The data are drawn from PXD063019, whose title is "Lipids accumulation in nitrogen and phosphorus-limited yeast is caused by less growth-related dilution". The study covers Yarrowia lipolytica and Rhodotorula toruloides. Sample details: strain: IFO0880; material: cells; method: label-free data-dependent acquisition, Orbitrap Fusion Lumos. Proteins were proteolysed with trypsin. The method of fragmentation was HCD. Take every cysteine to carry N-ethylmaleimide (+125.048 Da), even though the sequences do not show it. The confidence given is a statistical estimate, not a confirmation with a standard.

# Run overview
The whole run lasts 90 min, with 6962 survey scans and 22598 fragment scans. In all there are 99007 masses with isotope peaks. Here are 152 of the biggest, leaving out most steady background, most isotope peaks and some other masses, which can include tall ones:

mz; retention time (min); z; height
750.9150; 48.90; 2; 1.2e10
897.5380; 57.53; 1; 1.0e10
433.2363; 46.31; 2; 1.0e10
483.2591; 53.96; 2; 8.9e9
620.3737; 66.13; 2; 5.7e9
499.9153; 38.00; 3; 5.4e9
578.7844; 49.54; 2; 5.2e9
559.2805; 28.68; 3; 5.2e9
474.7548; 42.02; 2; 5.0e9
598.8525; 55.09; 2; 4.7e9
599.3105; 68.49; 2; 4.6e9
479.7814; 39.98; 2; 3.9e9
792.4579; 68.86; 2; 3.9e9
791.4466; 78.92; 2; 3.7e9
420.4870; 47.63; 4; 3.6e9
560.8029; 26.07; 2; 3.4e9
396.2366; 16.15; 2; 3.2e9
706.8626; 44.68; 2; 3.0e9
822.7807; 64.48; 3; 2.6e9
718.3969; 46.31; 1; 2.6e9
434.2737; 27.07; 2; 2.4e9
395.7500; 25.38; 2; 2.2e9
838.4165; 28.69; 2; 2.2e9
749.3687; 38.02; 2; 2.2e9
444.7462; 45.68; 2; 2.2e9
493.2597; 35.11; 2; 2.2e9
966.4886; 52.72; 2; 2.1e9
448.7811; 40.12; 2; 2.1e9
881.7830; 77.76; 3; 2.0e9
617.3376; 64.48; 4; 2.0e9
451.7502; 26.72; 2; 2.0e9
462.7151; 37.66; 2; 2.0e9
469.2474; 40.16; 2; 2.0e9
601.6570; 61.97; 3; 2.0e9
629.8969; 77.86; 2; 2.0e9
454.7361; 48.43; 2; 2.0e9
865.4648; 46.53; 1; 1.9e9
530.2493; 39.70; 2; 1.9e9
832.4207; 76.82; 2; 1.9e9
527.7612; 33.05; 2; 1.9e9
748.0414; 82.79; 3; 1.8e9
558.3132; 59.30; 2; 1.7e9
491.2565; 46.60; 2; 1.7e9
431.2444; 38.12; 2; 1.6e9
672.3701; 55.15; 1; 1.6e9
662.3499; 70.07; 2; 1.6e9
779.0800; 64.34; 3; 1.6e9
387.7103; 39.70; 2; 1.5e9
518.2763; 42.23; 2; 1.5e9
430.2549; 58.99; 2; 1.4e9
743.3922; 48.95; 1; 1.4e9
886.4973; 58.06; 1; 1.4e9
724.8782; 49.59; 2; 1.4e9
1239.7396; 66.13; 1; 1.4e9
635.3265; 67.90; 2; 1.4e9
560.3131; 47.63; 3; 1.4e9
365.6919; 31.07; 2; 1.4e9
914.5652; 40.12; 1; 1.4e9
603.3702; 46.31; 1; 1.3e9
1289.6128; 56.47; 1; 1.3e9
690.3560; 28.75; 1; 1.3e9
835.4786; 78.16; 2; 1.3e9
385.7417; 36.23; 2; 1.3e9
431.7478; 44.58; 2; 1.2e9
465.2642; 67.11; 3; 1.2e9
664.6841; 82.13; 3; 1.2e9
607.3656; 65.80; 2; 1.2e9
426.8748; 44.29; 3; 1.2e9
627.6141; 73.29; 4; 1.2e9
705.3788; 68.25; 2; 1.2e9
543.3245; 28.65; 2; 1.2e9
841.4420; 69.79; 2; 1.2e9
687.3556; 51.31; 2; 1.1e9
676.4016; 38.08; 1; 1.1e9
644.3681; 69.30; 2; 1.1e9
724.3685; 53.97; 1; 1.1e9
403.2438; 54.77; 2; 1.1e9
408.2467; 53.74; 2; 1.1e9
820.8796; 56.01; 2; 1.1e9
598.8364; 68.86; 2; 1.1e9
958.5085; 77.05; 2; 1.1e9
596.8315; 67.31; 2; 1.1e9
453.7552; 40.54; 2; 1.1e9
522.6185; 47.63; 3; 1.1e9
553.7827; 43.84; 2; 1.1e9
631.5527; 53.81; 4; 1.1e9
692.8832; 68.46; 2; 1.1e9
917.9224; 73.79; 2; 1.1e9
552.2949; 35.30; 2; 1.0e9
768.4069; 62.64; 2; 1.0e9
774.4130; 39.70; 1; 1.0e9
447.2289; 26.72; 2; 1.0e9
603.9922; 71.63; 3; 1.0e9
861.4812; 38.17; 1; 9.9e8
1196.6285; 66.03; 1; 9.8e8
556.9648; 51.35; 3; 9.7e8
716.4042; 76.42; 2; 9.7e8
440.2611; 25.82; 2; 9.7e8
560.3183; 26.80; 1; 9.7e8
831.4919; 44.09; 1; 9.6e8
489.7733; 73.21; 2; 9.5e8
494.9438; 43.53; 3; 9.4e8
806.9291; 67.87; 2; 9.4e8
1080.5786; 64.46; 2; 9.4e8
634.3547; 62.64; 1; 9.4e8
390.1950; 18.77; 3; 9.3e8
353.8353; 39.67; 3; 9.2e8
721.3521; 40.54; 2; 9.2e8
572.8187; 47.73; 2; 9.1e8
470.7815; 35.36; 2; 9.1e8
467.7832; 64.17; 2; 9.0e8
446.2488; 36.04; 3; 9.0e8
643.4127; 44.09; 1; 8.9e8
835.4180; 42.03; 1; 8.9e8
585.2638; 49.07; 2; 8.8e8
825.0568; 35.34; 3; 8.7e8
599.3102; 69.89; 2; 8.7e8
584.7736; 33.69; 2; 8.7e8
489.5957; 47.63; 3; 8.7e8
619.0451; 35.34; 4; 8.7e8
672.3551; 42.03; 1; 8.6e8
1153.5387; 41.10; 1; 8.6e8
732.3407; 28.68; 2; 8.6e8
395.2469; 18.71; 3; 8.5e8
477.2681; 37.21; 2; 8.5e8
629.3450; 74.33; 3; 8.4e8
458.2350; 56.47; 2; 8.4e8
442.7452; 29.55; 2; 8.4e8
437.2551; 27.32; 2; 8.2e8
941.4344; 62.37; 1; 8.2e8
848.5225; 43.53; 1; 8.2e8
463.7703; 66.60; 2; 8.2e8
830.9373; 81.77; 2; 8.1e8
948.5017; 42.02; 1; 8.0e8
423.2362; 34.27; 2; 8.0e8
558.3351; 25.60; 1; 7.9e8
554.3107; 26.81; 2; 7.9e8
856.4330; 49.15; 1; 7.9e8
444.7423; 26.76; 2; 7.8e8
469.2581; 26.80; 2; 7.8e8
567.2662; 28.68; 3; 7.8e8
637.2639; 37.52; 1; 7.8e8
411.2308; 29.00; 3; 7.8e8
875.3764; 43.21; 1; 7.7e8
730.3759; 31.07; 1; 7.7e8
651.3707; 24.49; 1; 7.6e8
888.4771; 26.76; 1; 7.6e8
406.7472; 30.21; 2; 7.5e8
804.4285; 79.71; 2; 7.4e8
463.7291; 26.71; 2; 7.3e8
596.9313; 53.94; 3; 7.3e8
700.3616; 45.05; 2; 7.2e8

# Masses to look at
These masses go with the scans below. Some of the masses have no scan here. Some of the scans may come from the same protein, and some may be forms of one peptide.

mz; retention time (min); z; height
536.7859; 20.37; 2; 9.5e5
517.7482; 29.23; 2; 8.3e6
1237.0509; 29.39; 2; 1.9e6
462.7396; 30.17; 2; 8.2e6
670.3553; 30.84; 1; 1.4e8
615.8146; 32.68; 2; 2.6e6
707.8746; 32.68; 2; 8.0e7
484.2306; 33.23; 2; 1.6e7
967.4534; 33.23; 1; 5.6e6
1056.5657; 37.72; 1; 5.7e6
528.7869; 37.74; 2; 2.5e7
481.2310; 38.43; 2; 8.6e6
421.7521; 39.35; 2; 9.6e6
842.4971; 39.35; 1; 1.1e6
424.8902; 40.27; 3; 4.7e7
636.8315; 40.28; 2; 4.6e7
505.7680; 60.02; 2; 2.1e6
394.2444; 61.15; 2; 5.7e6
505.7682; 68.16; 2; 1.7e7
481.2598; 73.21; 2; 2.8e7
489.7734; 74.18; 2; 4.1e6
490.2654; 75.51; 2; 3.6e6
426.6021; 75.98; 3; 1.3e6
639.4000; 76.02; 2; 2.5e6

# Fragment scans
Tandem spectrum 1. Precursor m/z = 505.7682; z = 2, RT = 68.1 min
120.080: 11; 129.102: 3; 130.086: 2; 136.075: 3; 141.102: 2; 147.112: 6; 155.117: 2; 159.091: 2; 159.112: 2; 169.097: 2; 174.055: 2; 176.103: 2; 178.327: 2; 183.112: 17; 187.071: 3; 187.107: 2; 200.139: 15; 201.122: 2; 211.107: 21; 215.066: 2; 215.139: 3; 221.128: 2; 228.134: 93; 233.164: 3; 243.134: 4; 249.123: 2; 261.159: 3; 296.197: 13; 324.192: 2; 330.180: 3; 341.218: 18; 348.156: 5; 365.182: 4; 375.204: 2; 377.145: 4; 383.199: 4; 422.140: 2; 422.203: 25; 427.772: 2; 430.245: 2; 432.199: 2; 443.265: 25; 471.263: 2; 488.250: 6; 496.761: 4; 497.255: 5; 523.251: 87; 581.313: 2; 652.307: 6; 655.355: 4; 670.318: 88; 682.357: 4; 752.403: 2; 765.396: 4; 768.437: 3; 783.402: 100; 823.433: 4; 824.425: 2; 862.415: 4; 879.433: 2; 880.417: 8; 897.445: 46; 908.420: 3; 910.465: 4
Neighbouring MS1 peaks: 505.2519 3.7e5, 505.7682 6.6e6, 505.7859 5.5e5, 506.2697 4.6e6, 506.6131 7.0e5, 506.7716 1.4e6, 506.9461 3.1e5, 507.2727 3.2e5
Explained peaks: y1 +K (147.11) | y2 +W(diox) (365.18) | y3 +G (422.20) | y4 +T (523.25) | y5 +F (670.32) | y6 +L (783.40) | y7 +N (897.45) | b2 +LN (228.13) | b3 +L (341.22) | y1-H2O (129.10) | y1-NH3 (130.09) | y2-NH3 (348.16) | y5-H2O (652.31) | y6-H2O (765.40) | y6-H2O++ (383.20) | y7-H2O (879.43) | y7-NH3 (880.42) | b2-NH3 (211.11) | b3-NH3 (324.19) | b4-NH3 (471.26) | a2 (200.14) | prec-H2O++ (496.76) | prec-NH3++ (497.26) | int. FT-CO (221.13) | int. LF-CO (233.16) | int. FT (249.12) | int. LF (261.16) | int. NLF (375.20) | int. TGW(diox) (377.15) | imm(F) (120.08) | imm(W) (159.09)
Leading candidate: LNLFTGW(diox)K (confidence 90%)
Source protein: Phosphoglycerate mutase (FGENESH: predicted gene_11.198, A0A0K3CRQ8)

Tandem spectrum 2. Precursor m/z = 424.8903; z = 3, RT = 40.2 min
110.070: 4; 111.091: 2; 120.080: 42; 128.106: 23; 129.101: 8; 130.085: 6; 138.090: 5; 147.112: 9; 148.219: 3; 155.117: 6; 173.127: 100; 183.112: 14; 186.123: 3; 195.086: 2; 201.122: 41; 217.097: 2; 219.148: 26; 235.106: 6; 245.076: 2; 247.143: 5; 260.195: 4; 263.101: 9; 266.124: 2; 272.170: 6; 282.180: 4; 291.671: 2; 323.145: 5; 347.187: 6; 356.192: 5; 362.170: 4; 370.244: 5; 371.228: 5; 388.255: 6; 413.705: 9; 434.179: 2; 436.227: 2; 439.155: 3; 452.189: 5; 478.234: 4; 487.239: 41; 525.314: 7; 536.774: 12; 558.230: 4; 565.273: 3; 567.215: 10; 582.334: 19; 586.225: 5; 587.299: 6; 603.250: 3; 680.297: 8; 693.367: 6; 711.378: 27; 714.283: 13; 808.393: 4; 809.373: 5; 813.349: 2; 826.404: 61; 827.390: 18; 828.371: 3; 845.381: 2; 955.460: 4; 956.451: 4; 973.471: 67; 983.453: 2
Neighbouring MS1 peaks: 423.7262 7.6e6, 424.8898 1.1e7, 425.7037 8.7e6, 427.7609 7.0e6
Explained peaks: y1 +K (147.11) | y2 +L (260.20) | y3 +Q (388.26) | y4 +H (525.31) | y5 +G (582.33) | y5++ (291.67) | y6 +E (711.38) | y6++ (356.19) | y7 +D (826.40) | y7++ (413.71) | y8 +F (973.47) | y8++ (487.24) | y9++ +V (536.77) | y10++ +T (587.30) | b2 +VT (201.12) | y1-H2O (129.10) | y1-NH3 (130.09) | y3-H2O (370.24) | y3-NH3 (371.23) | y6-H2O (693.37) | y6-H2O++ (347.19) | y7-H2O (808.39) | y7-NH3 (809.37) | y8-H2O (955.46) | y8-NH3 (956.45) | y8-H2O++ (478.23) | b2-H2O (183.11) | b3-H2O (282.18) | a2 (173.13) | int. GH (195.09) | int. VF-CO (219.15) | int. FD-CO (235.11) | int. DE (245.08) | int. VF (247.14) | int. FD (263.10) | int. HQ (266.12) | int. GHQ (323.15) | int. VFD (362.17) | int. GHQL (436.23) | int. DEGH (439.16) | int. EGHQ (452.19) | imm(H) (110.07) | imm(F) (120.08)
Leading candidate: VTVFDEGHQLK (confidence 99%)
Source protein: DNA helicase (FGENESH: predicted gene_2.97, A0A0K3C8U2)

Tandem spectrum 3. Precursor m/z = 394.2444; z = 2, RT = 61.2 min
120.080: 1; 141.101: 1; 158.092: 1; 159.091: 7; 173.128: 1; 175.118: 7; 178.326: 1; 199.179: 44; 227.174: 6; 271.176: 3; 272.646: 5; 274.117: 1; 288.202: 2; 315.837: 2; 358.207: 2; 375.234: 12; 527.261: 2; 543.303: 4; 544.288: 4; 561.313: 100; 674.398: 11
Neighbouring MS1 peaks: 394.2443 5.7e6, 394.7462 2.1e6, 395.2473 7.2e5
Explained peaks: none
Leading candidate: no peptide assigned

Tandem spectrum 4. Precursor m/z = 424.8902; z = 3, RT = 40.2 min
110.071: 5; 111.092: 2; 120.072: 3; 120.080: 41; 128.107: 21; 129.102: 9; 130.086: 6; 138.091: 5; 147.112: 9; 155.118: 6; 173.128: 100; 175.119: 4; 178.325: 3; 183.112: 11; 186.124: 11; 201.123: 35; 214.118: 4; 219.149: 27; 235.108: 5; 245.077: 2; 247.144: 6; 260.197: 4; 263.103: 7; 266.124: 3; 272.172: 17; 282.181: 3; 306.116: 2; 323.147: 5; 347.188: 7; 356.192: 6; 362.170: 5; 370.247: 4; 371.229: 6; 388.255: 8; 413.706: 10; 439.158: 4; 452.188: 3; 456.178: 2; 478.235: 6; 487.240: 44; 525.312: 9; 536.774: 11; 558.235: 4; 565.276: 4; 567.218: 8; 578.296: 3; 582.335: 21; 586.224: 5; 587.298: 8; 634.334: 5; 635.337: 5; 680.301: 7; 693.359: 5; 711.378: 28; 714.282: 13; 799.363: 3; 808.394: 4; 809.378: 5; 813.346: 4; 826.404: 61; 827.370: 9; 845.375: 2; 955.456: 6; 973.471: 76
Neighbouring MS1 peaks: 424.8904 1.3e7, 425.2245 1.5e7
The same precursor as scan 2 and at about the same time. Shared peaks include scan 2's y6, y6++, y7, y7++, y8, y8++, y9++ and y10++.
Explained peaks: y1 +K (147.11) | y2 +L (260.20) | y3 +Q (388.26) | y4 +H (525.31) | y5 +G (582.34) | y6 +E (711.38) | y6++ (356.19) | y7 +D (826.40) | y7++ (413.71) | y8 +F (973.47) | y8++ (487.24) | y9++ +V (536.77) | y10++ +T (587.30) | b2 +VT (201.12) | y1-H2O (129.10) | y1-NH3 (130.09) | y3-H2O (370.25) | y3-NH3 (371.23) | y6-H2O++ (347.19) | y7-H2O (808.39) | y7-NH3 (809.38) | y8-H2O (955.46) | y8-H2O++ (478.24) | y10-H2O++ (578.30) | b2-H2O (183.11) | b3-H2O (282.18) | a2 (173.13) | int. VF-CO (219.15) | int. FD-CO (235.11) | int. DE (245.08) | int. VF (247.14) | int. FD (263.10) | int. HQ (266.12) | int. GHQ (323.15) | int. VFD (362.17) | int. DEGH (439.16) | int. EGHQ (452.19) | imm(H) (110.07) | imm(F) (120.08)
Leading candidate: VTVFDEGHQLK (confidence 99%)
Source protein: DNA helicase (FGENESH: predicted gene_2.97, A0A0K3C8U2)

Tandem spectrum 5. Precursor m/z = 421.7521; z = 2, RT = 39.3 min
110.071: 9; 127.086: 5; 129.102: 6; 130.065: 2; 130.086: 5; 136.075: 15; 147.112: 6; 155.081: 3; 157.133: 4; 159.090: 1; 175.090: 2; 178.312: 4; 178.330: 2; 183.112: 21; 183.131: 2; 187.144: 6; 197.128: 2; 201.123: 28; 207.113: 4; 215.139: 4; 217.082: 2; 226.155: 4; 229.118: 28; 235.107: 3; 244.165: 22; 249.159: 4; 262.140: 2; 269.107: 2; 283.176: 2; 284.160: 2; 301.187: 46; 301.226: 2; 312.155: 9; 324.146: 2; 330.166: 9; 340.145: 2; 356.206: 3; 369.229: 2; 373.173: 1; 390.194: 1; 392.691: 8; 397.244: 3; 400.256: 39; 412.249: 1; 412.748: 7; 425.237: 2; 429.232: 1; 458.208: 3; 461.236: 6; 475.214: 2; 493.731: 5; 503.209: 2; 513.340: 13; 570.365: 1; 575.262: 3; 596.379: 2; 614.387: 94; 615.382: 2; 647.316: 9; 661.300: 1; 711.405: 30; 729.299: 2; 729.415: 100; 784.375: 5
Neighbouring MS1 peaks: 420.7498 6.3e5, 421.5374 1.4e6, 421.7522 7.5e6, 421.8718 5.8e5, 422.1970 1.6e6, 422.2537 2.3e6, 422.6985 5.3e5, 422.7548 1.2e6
Explained peaks: y1 +K (147.11) | y2 +P (244.17) | y3 +G (301.19) | y4 +V (400.26) | y5 +I (513.34) | y6 +T (614.39) | y7 +D (729.42) | b2 +LD (229.12) | b3 +T (330.17) | y1-H2O (129.10) | y1-NH3 (130.09) | y2-H2O (226.16) | y3-H2O (283.18) | y3-NH3 (284.16) | y6-H2O (596.38) | y7-H2O (711.41) | y7-H2O++ (356.21) | b3-H2O (312.16) | b4-H2O (425.24) | a2 (201.12) | prec-H2O++ (412.75) | int. GP-CO (127.09) | int. GP (155.08) | int. TI-CO (187.14) | int. TI-H2O (197.13) | int. TI (215.14) | int. DT (217.08) | int. DTIV (429.23)
Leading candidate: LDTIVGPK (confidence 99%)
Source protein: Putative ATP binding protein (AAT19DRAFT_8944, A0A2T0AIP2)

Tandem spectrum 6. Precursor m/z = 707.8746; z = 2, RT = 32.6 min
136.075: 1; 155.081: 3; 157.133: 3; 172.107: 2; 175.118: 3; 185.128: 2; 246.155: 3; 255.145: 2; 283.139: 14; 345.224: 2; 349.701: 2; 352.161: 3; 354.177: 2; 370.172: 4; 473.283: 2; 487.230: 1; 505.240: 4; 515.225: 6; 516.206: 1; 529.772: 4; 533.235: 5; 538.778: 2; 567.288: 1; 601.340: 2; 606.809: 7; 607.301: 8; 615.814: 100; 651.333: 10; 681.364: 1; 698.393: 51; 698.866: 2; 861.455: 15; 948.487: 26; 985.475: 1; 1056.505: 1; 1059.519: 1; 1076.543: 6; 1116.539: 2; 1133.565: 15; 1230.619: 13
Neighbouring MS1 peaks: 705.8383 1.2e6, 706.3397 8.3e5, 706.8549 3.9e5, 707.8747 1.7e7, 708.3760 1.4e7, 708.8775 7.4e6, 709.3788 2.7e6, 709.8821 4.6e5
Explained peaks: y1 +R (175.12) | y2 +A (246.16) | y3 +V (345.22) | y4 +Q (473.28) | y5 +Q (601.34) | y6 +P (698.39) | y6++ (349.70) | y7 +Y (861.46) | y8 +S (948.49) | y9 +Q (1076.54) | y9++ (538.78) | y10 +G (1133.57) | y10++ (567.29) | y11 +P (1230.62) | y11++ (615.81) | y12++ +A (651.33) | b2 +IA (185.13) | y6-NH3 (681.36) | y9-NH3 (1059.52) | y9-H2O++ (529.77) | y10-NH3 (1116.54) | y11-H2O++ (606.81) | y11-NH3++ (607.30) | a2 (157.13) | prec-H2O++ (698.87) | int. PG (155.08) | int. PGQ (283.14) | int. PQQ (354.18) | int. PGQS (370.17) | int. PGQSY (533.24) | imm(Y) (136.08)
Leading candidate: IAPGQSYPQQVAR (confidence 99%)
Source protein: DNA helicase (FGENESH: predicted gene_2.97, A0A0K3C8U2)

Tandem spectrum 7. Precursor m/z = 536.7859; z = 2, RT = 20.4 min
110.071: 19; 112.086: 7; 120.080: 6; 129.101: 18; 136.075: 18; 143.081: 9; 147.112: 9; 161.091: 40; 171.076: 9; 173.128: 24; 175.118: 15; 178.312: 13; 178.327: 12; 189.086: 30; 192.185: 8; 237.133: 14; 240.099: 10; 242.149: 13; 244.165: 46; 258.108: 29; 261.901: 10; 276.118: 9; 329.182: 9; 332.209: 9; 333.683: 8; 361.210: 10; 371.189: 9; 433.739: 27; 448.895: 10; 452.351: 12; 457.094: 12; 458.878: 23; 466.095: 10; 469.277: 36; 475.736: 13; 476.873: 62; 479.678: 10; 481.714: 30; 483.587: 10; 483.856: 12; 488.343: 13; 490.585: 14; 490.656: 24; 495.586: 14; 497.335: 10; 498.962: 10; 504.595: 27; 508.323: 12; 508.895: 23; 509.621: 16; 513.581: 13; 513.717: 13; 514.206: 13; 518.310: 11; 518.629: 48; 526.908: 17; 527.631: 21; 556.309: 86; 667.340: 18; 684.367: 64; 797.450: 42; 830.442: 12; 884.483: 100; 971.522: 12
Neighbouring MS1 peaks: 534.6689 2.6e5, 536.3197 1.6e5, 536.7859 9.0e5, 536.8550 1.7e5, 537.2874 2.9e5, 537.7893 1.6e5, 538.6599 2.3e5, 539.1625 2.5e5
Explained peaks: y1 +K (147.11) | y2 +P (244.17) | y4 +PQ (469.28) | y5 +S (556.31) | y6 +Q (684.37) | y7 +L (797.45) | y8 +S (884.48) | y9 +S (971.52) | b2 +TS (189.09) | b3 +S (276.12) | y1-H2O (129.10) | y6-NH3 (667.34) | y6-H2O++ (333.68) | y8-H2O++ (433.74) | b2-H2O (171.08) | b3-H2O (258.11) | b4-H2O (371.19) | a2 (161.09) | int. LQ (242.15) | int. SLQ (329.18)
Leading candidate: TSSLQSPQPK (confidence 99%)
Source protein: non-specific serine/threonine protein kinase (FGENESH: predicted gene_2.335, A0A0K3C9W8)

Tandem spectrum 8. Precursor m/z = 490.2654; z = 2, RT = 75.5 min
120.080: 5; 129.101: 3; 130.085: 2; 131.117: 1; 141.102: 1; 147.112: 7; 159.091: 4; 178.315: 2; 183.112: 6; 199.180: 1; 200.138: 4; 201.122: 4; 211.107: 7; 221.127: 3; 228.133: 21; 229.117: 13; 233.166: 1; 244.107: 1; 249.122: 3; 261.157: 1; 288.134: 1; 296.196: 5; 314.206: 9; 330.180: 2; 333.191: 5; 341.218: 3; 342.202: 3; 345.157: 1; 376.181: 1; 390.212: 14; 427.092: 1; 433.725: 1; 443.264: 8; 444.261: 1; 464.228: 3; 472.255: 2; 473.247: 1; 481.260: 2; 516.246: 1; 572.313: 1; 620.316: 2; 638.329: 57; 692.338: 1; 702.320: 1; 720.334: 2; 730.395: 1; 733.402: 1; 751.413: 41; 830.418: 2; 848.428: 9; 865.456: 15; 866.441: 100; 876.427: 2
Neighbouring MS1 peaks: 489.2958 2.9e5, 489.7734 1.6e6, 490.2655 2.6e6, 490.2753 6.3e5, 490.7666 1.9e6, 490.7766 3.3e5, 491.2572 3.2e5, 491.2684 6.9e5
Explained peaks: y1 +K (147.11) | y2 +W (333.19) | y3 +G (390.21) | y5 +FT (638.33) | y6 +L (751.41) | y7 +N(deam) (866.44) | y7++ (433.73) | b2 +LN(deam) (229.12) | b3 +L (342.20) | y1-H2O (129.10) | y1-NH3 (130.09) | y4-H2O (473.25) | y5-H2O (620.32) | y6-H2O (733.40) | y7-H2O (848.43) | b2-H2O (211.11) | b5-H2O (572.31) | a2 (201.12) | a3 (314.21) | prec-H2O++ (481.26) | int. FT-CO (221.13) | int. LF-CO (233.17) | int. GW (244.11) | int. FT (249.12) | int. LF (261.16) | int. TGW (345.16) | imm(F) (120.08) | imm(W) (159.09)
Leading candidate: LN(deam)LFTGWK (confidence 98%)
Source protein: Phosphoglycerate mutase (FGENESH: predicted gene_11.198, A0A0K3CRQ8)

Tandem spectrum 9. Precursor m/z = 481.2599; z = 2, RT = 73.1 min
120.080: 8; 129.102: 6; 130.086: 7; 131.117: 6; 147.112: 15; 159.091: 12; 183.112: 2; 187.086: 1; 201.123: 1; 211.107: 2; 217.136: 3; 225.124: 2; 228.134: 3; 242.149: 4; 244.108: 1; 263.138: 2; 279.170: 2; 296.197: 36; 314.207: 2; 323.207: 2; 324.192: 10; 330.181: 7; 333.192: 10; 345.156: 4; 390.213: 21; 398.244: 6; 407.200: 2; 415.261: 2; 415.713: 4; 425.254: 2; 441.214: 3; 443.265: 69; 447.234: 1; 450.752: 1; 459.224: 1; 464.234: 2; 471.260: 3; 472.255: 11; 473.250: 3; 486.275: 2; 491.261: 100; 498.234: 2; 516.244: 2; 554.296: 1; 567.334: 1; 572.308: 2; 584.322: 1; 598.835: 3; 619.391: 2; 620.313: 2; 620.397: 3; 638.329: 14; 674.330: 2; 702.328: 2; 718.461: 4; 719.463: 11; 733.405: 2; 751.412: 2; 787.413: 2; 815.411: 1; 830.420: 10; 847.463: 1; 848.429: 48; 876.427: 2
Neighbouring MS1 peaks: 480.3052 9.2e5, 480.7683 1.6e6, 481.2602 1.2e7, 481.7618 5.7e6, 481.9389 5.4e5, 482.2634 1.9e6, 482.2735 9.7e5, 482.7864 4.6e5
Relative to scan 8, this peptide measures about 18.01 Da lighter. Shared peaks include scan 8's y1, y2, y3, y5 and y6. Moved by the same mass: scan 8's b2 to 211.11, b3 to 324.19, y7 to 848.43.
Explained peaks: y1 +K (147.11) | y2 +W (333.19) | y3 +G (390.21) | y4 +T (491.26) | y5 +F (638.33) | y6 +L (751.41) | y7 +N(-nh3) (848.43) | b2 +LN(-nh3) (211.11) | b3 +L (324.19) | b4 +F (471.26) | b5 +T (572.31) | b7 +GW (815.41) | y1-H2O (129.10) | y1-NH3 (130.09) | y4-H2O (473.25) | y5-H2O (620.31) | y6-H2O (733.41) | y7-H2O (830.42) | y7-H2O++ (415.71) | b5-H2O (554.30) | a2 (183.11) | a3 (296.20) | a4 (443.27) | a7 (787.41) | prec-H2O++ (472.26) | int. GW (244.11) | int. TGW (345.16) | int. N(-nh3)LFT (459.22) | imm(F) (120.08) | imm(W) (159.09)
Leading candidate: LN(-nh3)LFTGWK (confidence 75%)
Source protein: Phosphoglycerate mutase (FGENESH: predicted gene_11.198, A0A0K3CRQ8), if the peptide is right

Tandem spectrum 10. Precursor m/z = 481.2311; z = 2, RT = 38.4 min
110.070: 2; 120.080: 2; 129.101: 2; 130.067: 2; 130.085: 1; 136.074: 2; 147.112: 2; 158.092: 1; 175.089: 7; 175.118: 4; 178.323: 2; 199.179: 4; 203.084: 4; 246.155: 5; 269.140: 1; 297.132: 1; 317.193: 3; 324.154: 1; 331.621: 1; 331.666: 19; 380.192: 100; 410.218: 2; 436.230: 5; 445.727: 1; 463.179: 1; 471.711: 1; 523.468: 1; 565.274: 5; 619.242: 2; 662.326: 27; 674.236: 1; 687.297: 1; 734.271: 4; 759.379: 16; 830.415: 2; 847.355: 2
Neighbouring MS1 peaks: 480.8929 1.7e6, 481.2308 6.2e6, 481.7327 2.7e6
Explained peaks: y1 +R (175.12) | y4 +GFG (436.23) | y5 +E (565.27) | y6 +P (662.33) | y6++ (331.67) | y7 +P (759.38) | y7++ (380.19) | y8 +A (830.42) | b2 +MA (203.08) | y1-NH3 (158.09) | a2 (175.09) | int. PPE (324.15) | imm(F) (120.08)
Leading candidate: MAPPEGFGR (confidence 99%)
Source protein: BY PROTMAP: gi|472580502|gb|EMS18298.1| proton-dependent oligopeptide transporter, POT family [Rhodosporidium toruloides NP11] gi|647402270|emb|CDR48552.1| RHTO0S18e02608g1_1 [Rhodosporidium torulo... (FGENESH: predicted gene_4.30, A0A0K3CBZ2)

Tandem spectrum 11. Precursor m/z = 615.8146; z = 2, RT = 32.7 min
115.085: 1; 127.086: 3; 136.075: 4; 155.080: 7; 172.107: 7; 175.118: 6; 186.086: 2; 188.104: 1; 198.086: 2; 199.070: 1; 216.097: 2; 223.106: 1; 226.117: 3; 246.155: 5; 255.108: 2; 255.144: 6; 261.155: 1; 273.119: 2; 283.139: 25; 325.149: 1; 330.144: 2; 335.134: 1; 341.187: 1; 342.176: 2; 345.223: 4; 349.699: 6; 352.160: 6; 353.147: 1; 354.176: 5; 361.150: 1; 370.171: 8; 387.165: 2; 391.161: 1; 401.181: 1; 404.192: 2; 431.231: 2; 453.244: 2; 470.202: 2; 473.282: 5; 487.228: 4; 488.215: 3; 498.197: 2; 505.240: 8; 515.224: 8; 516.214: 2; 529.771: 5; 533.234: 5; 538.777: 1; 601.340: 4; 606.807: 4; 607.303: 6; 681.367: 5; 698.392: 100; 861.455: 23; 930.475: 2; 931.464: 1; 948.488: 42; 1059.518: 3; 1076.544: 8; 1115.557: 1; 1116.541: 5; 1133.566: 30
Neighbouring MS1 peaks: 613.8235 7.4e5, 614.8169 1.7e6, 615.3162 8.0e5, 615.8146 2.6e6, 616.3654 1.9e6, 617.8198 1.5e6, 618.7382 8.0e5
Relative to scan 6, this peptide measures about 184.12 Da lighter. The two peak together, so the shorter may have broken off the longer in the ion source. Shared peaks include scan 6's y5, y6, y6++, y7, y8, y9, y9++ and y10.
Explained peaks: y1 +R (175.12) | y2 +A (246.16) | y3 +V (345.22) | y4 +Q (473.28) | y5 +Q (601.34) | y6 +P (698.39) | y6++ (349.70) | y7 +Y (861.46) | y7++ (431.23) | y8 +S (948.49) | y9 +Q (1076.54) | y9++ (538.78) | y10 +G (1133.57) | b2 +PG (155.08) | b3 +Q (283.14) | b4 +S (370.17) | b5 +Y (533.23) | y6-NH3 (681.37) | y6-NH3++ (341.19) | y8-H2O (930.48) | y8-NH3 (931.46) | y9-NH3 (1059.52) | y9-H2O++ (529.77) | y10-H2O (1115.56) | y10-NH3 (1116.54) | b4-H2O (352.16) | b4-NH3 (353.15) | b5-H2O (515.22) | a2 (127.09) | a3 (255.14) | a4 (342.18) | a5 (505.24) | prec-H2O++ (606.81) | prec-NH3++ (607.30) | int. GQ (186.09) | int. QS-CO (188.10) | int. QS-H2O (198.09) | int. QS (216.10) | int. PQ (226.12) | int. GQS-H2O (255.11) | int. GQS (273.12) | int. PQQ (354.18) | int. PQQV (453.24) | imm(Y) (136.08)
Leading candidate: PGQSYPQQVAR (confidence 99%)
Source protein: DNA helicase (FGENESH: predicted gene_2.97, A0A0K3C8U2)

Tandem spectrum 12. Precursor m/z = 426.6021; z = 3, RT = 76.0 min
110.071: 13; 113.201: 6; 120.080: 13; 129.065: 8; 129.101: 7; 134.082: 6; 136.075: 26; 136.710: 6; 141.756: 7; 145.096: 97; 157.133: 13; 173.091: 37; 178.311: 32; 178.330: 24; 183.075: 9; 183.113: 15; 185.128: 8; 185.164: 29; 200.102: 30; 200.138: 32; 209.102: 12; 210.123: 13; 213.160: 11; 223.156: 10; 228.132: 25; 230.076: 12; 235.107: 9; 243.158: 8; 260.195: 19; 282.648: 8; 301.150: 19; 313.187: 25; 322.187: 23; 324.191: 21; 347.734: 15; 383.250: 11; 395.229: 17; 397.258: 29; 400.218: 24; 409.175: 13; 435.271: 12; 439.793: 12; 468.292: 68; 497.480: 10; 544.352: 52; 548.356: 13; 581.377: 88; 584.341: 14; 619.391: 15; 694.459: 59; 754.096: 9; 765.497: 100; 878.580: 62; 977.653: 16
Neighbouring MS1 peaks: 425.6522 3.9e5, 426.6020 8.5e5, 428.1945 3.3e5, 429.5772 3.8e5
Explained peaks: y2 +LK (260.20) | y3 +H (397.26) | y4 +A (468.29) | y5 +L (581.38) | y6 +L (694.46) | y6++ (347.73) | y7 +A (765.50) | y7++ (383.25) | y8 +I (878.58) | y8++ (439.79) | y9 +V (977.65) | b2 +TA (173.09) | b3 +Q (301.15) | b4 +V (400.22) | b6 +IA (584.34) | y1-H2O (129.10) | a2 (145.10) | int. IA-CO (157.13) | int. IA (185.13) | int. VI-CO (185.16) | int. AQ (200.10) | int. QV-CO (200.14) | int. AH (209.10) | int. VI (213.16) | int. QV (228.13) | int. LAH (322.19) | int. LLAH (435.27) | imm(H) (110.07)
Leading candidate: TAQVIALLAHLK (confidence 99%)
Source protein: DNA helicase (FGENESH: predicted gene_2.97, A0A0K3C8U2)

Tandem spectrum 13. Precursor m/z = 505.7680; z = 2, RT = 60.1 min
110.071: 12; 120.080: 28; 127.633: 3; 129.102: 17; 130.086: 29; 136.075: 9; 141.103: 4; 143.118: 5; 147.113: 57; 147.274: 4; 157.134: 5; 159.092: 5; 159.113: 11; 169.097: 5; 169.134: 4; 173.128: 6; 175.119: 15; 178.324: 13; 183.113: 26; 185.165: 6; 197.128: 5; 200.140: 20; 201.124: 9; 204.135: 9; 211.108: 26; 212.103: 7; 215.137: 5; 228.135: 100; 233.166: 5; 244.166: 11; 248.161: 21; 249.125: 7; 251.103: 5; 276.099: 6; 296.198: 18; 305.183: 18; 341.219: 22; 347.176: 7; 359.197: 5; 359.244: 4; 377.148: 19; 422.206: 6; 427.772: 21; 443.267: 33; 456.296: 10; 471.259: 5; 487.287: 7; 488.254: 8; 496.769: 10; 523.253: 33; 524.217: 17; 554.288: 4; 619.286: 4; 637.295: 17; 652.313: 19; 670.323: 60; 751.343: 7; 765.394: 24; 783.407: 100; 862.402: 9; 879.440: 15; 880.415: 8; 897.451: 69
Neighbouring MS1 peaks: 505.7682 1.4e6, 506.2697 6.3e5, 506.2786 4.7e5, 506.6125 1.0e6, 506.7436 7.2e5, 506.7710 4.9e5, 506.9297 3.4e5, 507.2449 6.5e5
The same precursor as scan 1, but 8 min earlier. Shared peaks include scan 1's b2, b3, y1, y3, y4, y5, y6 and y7.
Explained peaks: y1 +K (147.11) | y3 +GW(diox) (422.21) | y4 +T (523.25) | y5 +F (670.32) | y6 +L (783.41) | y7 +N (897.45) | b2 +LN (228.14) | b3 +L (341.22) | y1-H2O (129.10) | y1-NH3 (130.09) | y5-H2O (652.31) | y6-H2O (765.39) | y7-H2O (879.44) | y7-NH3 (880.42) | b2-NH3 (211.11) | b4-NH3 (471.26) | a2 (200.14) | prec-H2O++ (496.77) | int. FT (249.13) | int. GW(diox) (276.10) | int. TGW(diox) (377.15) | int. FTGW(diox) (524.22) | imm(F) (120.08) | imm(W) (159.09)
Leading candidate: LNLFTGW(diox)K (confidence 90%)
Source protein: Phosphoglycerate mutase (FGENESH: predicted gene_11.198, A0A0K3CRQ8)

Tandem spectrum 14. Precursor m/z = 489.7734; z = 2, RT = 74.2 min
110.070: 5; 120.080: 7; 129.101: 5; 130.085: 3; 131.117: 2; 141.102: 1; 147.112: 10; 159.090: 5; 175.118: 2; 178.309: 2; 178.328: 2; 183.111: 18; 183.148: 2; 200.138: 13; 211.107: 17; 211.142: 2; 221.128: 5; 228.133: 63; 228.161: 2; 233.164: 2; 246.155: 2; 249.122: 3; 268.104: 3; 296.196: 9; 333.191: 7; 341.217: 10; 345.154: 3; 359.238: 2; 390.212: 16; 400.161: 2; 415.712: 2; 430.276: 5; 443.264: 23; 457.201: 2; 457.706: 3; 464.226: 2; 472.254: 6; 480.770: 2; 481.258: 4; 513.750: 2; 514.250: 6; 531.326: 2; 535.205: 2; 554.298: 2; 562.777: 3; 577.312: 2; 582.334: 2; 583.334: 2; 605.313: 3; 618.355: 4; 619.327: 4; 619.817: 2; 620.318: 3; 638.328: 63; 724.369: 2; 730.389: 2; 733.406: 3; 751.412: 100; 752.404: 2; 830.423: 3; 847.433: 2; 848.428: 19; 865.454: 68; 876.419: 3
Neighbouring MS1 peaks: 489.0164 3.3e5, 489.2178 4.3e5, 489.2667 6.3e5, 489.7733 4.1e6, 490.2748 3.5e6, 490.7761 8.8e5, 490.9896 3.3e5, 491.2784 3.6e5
Relative to scan 8, the neutral mass is about 0.98 Da lighter. The peaks in common include that scan's y1, y2, y3, y5 and y6. Moved by the same mass: scan 8's b2 to 228.13, b3 to 341.22, y7 to 865.45.
Explained peaks: y1 +K (147.11) | y2 +W (333.19) | y3 +G (390.21) | y5 +FT (638.33) | y6 +L (751.41) | y7 +N (865.45) | b2 +LN (228.13) | b3 +L (341.22) | y1-H2O (129.10) | y1-NH3 (130.09) | y5-H2O (620.32) | y6-H2O (733.41) | y7-NH3 (848.43) | b2-NH3 (211.11) | a2 (200.14) | prec-H2O++ (480.77) | prec-NH3++ (481.26) | int. FT-CO (221.13) | int. FT (249.12) | int. TGW (345.15) | imm(F) (120.08) | imm(W) (159.09)
Leading candidate: LNLFTGWK (confidence 99%)
Source protein: Phosphoglycerate mutase (FGENESH: predicted gene_11.198, A0A0K3CRQ8)

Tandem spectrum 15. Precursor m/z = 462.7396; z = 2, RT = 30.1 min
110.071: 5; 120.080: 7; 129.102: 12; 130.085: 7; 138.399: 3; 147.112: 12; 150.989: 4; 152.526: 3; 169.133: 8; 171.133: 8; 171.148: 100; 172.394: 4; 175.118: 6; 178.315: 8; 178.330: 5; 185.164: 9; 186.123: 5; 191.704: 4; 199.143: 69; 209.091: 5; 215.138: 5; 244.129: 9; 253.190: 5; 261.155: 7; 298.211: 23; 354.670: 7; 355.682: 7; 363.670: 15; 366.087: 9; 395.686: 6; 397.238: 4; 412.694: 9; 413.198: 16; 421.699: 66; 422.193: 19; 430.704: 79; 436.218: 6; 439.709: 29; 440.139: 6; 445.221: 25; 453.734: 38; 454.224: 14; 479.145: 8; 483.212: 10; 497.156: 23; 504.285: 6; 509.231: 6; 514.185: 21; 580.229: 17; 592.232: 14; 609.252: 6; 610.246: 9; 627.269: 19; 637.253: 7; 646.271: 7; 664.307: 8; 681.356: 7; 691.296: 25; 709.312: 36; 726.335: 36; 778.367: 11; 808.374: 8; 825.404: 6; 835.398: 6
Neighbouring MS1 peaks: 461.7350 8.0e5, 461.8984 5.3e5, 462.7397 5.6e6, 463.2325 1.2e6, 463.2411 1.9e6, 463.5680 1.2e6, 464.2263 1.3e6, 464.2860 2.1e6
Explained peaks: none
Leading candidate: unassigned

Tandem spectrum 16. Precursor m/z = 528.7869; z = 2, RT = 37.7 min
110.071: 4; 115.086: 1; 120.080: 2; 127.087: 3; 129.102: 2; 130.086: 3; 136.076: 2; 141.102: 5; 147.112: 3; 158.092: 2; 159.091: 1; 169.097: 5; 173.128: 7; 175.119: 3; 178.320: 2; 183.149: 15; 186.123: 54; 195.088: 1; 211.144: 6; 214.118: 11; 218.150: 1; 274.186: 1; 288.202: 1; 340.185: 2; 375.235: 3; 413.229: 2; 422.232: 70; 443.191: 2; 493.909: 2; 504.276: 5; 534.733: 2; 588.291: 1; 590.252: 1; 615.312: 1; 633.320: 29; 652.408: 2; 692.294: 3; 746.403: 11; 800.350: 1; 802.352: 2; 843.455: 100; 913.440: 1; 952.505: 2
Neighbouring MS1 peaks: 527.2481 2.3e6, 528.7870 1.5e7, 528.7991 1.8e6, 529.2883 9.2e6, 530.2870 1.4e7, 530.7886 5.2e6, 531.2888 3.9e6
Explained peaks: y1 +R (175.12) | y2 +V (274.19) | y3 +T (375.24) | y4 +E (504.28) | y5 +E (633.32) | y6 +I (746.40) | y7 +P (843.46) | y7++ (422.23) | b2 +NV (214.12) | y1-NH3 (158.09) | y5-H2O (615.31) | y7-H2O++ (413.23) | a2 (186.12) | int. PI-CO (183.15) | int. PI (211.14) | int. PIE (340.19)
Leading candidate: NVPIEETVR (confidence 99%)
Source protein: RHTO0S08e07030g1_1 (RHTO0S_08e07030g, A0A061BAB2)

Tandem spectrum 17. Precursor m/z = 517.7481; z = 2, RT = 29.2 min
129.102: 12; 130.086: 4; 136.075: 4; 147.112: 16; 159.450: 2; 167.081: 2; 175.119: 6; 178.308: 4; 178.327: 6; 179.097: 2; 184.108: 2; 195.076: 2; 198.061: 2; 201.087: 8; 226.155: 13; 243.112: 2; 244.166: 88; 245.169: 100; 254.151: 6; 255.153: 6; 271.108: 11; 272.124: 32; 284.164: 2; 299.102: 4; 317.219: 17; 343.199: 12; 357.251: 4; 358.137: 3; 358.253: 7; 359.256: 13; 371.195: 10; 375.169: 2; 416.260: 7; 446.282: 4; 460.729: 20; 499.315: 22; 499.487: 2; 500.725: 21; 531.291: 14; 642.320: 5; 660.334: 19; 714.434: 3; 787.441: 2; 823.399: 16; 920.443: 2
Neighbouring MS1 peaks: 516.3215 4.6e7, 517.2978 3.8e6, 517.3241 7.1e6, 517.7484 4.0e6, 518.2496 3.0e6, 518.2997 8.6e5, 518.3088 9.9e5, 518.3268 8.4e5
Explained peaks: y1 +R (175.12) | y3 +QL (416.26) | y4 +D (531.29) | y5 +E (660.33) | y6 +Y (823.40) | y7 +P (920.44) | y7++ (460.73) | b3 +NPY (375.17) | y5-H2O (642.32) | b2-NH3 (195.08) | b3-NH3 (358.14) | a2 (184.11) | imm(Y) (136.08)
Leading candidate: NPYEDQLR (confidence 98%)
Source protein: BY PROTMAP: gi|472580502|gb|EMS18298.1| proton-dependent oligopeptide transporter, POT family [Rhodosporidium toruloides NP11] gi|647402270|emb|CDR48552.1| RHTO0S18e02608g1_1 [Rhodosporidium torulo... (FGENESH: predicted gene_4.30, A0A0K3CBZ2)

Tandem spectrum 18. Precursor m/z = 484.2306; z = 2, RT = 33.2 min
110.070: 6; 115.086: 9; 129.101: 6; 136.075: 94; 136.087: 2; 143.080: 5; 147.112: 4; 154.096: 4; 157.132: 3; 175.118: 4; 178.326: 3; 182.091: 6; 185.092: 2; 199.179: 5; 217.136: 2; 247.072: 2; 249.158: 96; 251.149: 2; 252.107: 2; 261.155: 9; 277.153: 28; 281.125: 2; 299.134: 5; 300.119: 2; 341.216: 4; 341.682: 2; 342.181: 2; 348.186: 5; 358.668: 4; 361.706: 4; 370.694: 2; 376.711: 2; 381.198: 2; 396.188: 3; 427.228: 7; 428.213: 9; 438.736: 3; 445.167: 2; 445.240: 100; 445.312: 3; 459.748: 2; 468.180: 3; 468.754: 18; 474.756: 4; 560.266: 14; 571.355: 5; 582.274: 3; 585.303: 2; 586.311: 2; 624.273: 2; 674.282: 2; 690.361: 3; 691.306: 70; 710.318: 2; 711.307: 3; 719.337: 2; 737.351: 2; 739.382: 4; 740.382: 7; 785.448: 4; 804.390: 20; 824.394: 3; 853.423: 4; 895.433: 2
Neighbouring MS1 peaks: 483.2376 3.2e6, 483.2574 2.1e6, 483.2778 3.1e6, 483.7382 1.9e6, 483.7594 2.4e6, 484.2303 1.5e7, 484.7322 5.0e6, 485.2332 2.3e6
Explained peaks: y1 +K (147.11) | y2 +N (261.16) | y3 +S (348.19) | y4 +P (445.24) | y5 +D (560.27) | y6 +M (691.31) | y7 +L (804.39) | b2 +YL (277.15) | y1-H2O (129.10) | y4-H2O (427.23) | y4-NH3 (428.21) | y6-NH3 (674.28) | a2 (249.16) | int. PS (185.09) | int. MD (247.07) | int. PSN-H2O (281.13) | int. PSN (299.13) | int. DPS (300.12) | imm(Y) (136.08)
Leading candidate: YLMDPSNK (confidence 99%)
Source protein: SCO1/SenC-domain containing protein (FGENESH: predicted gene_5.274, A0A0K3CD96)

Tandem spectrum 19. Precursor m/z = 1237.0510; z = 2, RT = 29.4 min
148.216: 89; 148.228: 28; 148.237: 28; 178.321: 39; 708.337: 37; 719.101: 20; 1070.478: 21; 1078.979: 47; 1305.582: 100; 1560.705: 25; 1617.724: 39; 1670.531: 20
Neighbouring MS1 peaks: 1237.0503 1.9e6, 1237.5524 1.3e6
Explained peaks: y5 (708.34) | y11 (1305.58) | y14 +PSA (1560.71) | y15 +G (1617.72) | y20++ (1078.98) | y20-NH3++ (1070.48)
Leading candidate: STQPEANQGPSAPNPSSDQYQNR (confidence 60%)
Source protein: SCO1/SenC-domain containing protein (FGENESH: predicted gene_5.274, A0A0K3CD96), if the peptide is right

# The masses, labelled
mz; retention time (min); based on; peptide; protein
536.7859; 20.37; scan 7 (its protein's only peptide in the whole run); TSSLQSPQPK; non-specific serine/threonine protein kinase (A0A0K3C9W8) (rests on one peptide)
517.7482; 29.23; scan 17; NPYEDQLR; BY PROTMAP: gi|472580502|gb|EMS18298.1| proton-dependent oligopeptide transporter, POT family [Rhodosporidium toruloides NP11] gi|647402270|emb|CDR48552.1| RHTO0S18e02608g1_1 [Rhodosporidium torulo... (A0A0K3CBZ2)
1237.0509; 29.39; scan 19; STQPEANQGPSAPNPSSDQYQNR (uncertain); SCO1/SenC-domain containing protein (A0A0K3CD96), if the peptide is right
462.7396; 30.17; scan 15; unknown; -
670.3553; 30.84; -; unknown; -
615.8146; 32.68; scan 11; PGQSYPQQVAR; DNA helicase (A0A0K3C8U2)
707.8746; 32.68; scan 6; IAPGQSYPQQVAR; DNA helicase (A0A0K3C8U2)
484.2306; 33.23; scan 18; YLMDPSNK; SCO1/SenC-domain containing protein (A0A0K3CD96)
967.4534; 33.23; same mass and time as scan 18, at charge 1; YLMDPSNK; SCO1/SenC-domain containing protein (A0A0K3CD96)
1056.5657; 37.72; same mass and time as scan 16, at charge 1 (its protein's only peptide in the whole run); NVPIEETVR; RHTO0S08e07030g1_1 (A0A061BAB2) (rests on one peptide)
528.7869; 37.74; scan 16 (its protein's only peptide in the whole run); NVPIEETVR; RHTO0S08e07030g1_1 (A0A061BAB2) (rests on one peptide)
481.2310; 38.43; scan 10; MAPPEGFGR; BY PROTMAP: gi|472580502|gb|EMS18298.1| proton-dependent oligopeptide transporter, POT family [Rhodosporidium toruloides NP11] gi|647402270|emb|CDR48552.1| RHTO0S18e02608g1_1 [Rhodosporidium torulo... (A0A0K3CBZ2)
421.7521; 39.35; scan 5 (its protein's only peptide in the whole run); LDTIVGPK; Putative ATP binding protein (A0A2T0AIP2) (rests on one peptide)
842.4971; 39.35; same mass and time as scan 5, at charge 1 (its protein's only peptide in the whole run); LDTIVGPK; Putative ATP binding protein (A0A2T0AIP2) (rests on one peptide)
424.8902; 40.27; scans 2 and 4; VTVFDEGHQLK; DNA helicase (A0A0K3C8U2)
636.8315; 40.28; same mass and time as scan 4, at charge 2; VTVFDEGHQLK; DNA helicase (A0A0K3C8U2)
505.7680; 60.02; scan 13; LNLFTGW(diox)K; Phosphoglycerate mutase (A0A0K3CRQ8)
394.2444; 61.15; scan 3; unknown; -
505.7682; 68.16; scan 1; LNLFTGW(diox)K; Phosphoglycerate mutase (A0A0K3CRQ8)
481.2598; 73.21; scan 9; LN(-nh3)LFTGWK (uncertain); Phosphoglycerate mutase (A0A0K3CRQ8), if the peptide is right
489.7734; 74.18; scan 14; LNLFTGWK; Phosphoglycerate mutase (A0A0K3CRQ8)
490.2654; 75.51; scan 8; LN(deam)LFTGWK; Phosphoglycerate mutase (A0A0K3CRQ8)
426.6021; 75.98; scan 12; TAQVIALLAHLK; DNA helicase (A0A0K3C8U2)
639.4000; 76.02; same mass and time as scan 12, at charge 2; TAQVIALLAHLK; DNA helicase (A0A0K3C8U2)

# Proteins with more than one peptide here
- Scans 2, 4, 6, 11 and 12: 4 peptides of DNA helicase (FGENESH: predicted gene_2.97, A0A0K3C8U2). These scans cover residues 285-297, 730-741 and 825-835 of its 1311 residues.
- Scans 10 and 17: 2 peptides of BY PROTMAP: gi|472580502|gb|EMS18298.1| proton-dependent oligopeptide transporter, POT family [Rhodosporidium toruloides NP11] gi|647402270|emb|CDR48552.1| RHTO0S18e02608g1_1 [Rhodosporidium torulo... (FGENESH: predicted gene_4.30, A0A0K3CBZ2). These scans cover residues 172-179 and 966-974 of its 977 residues.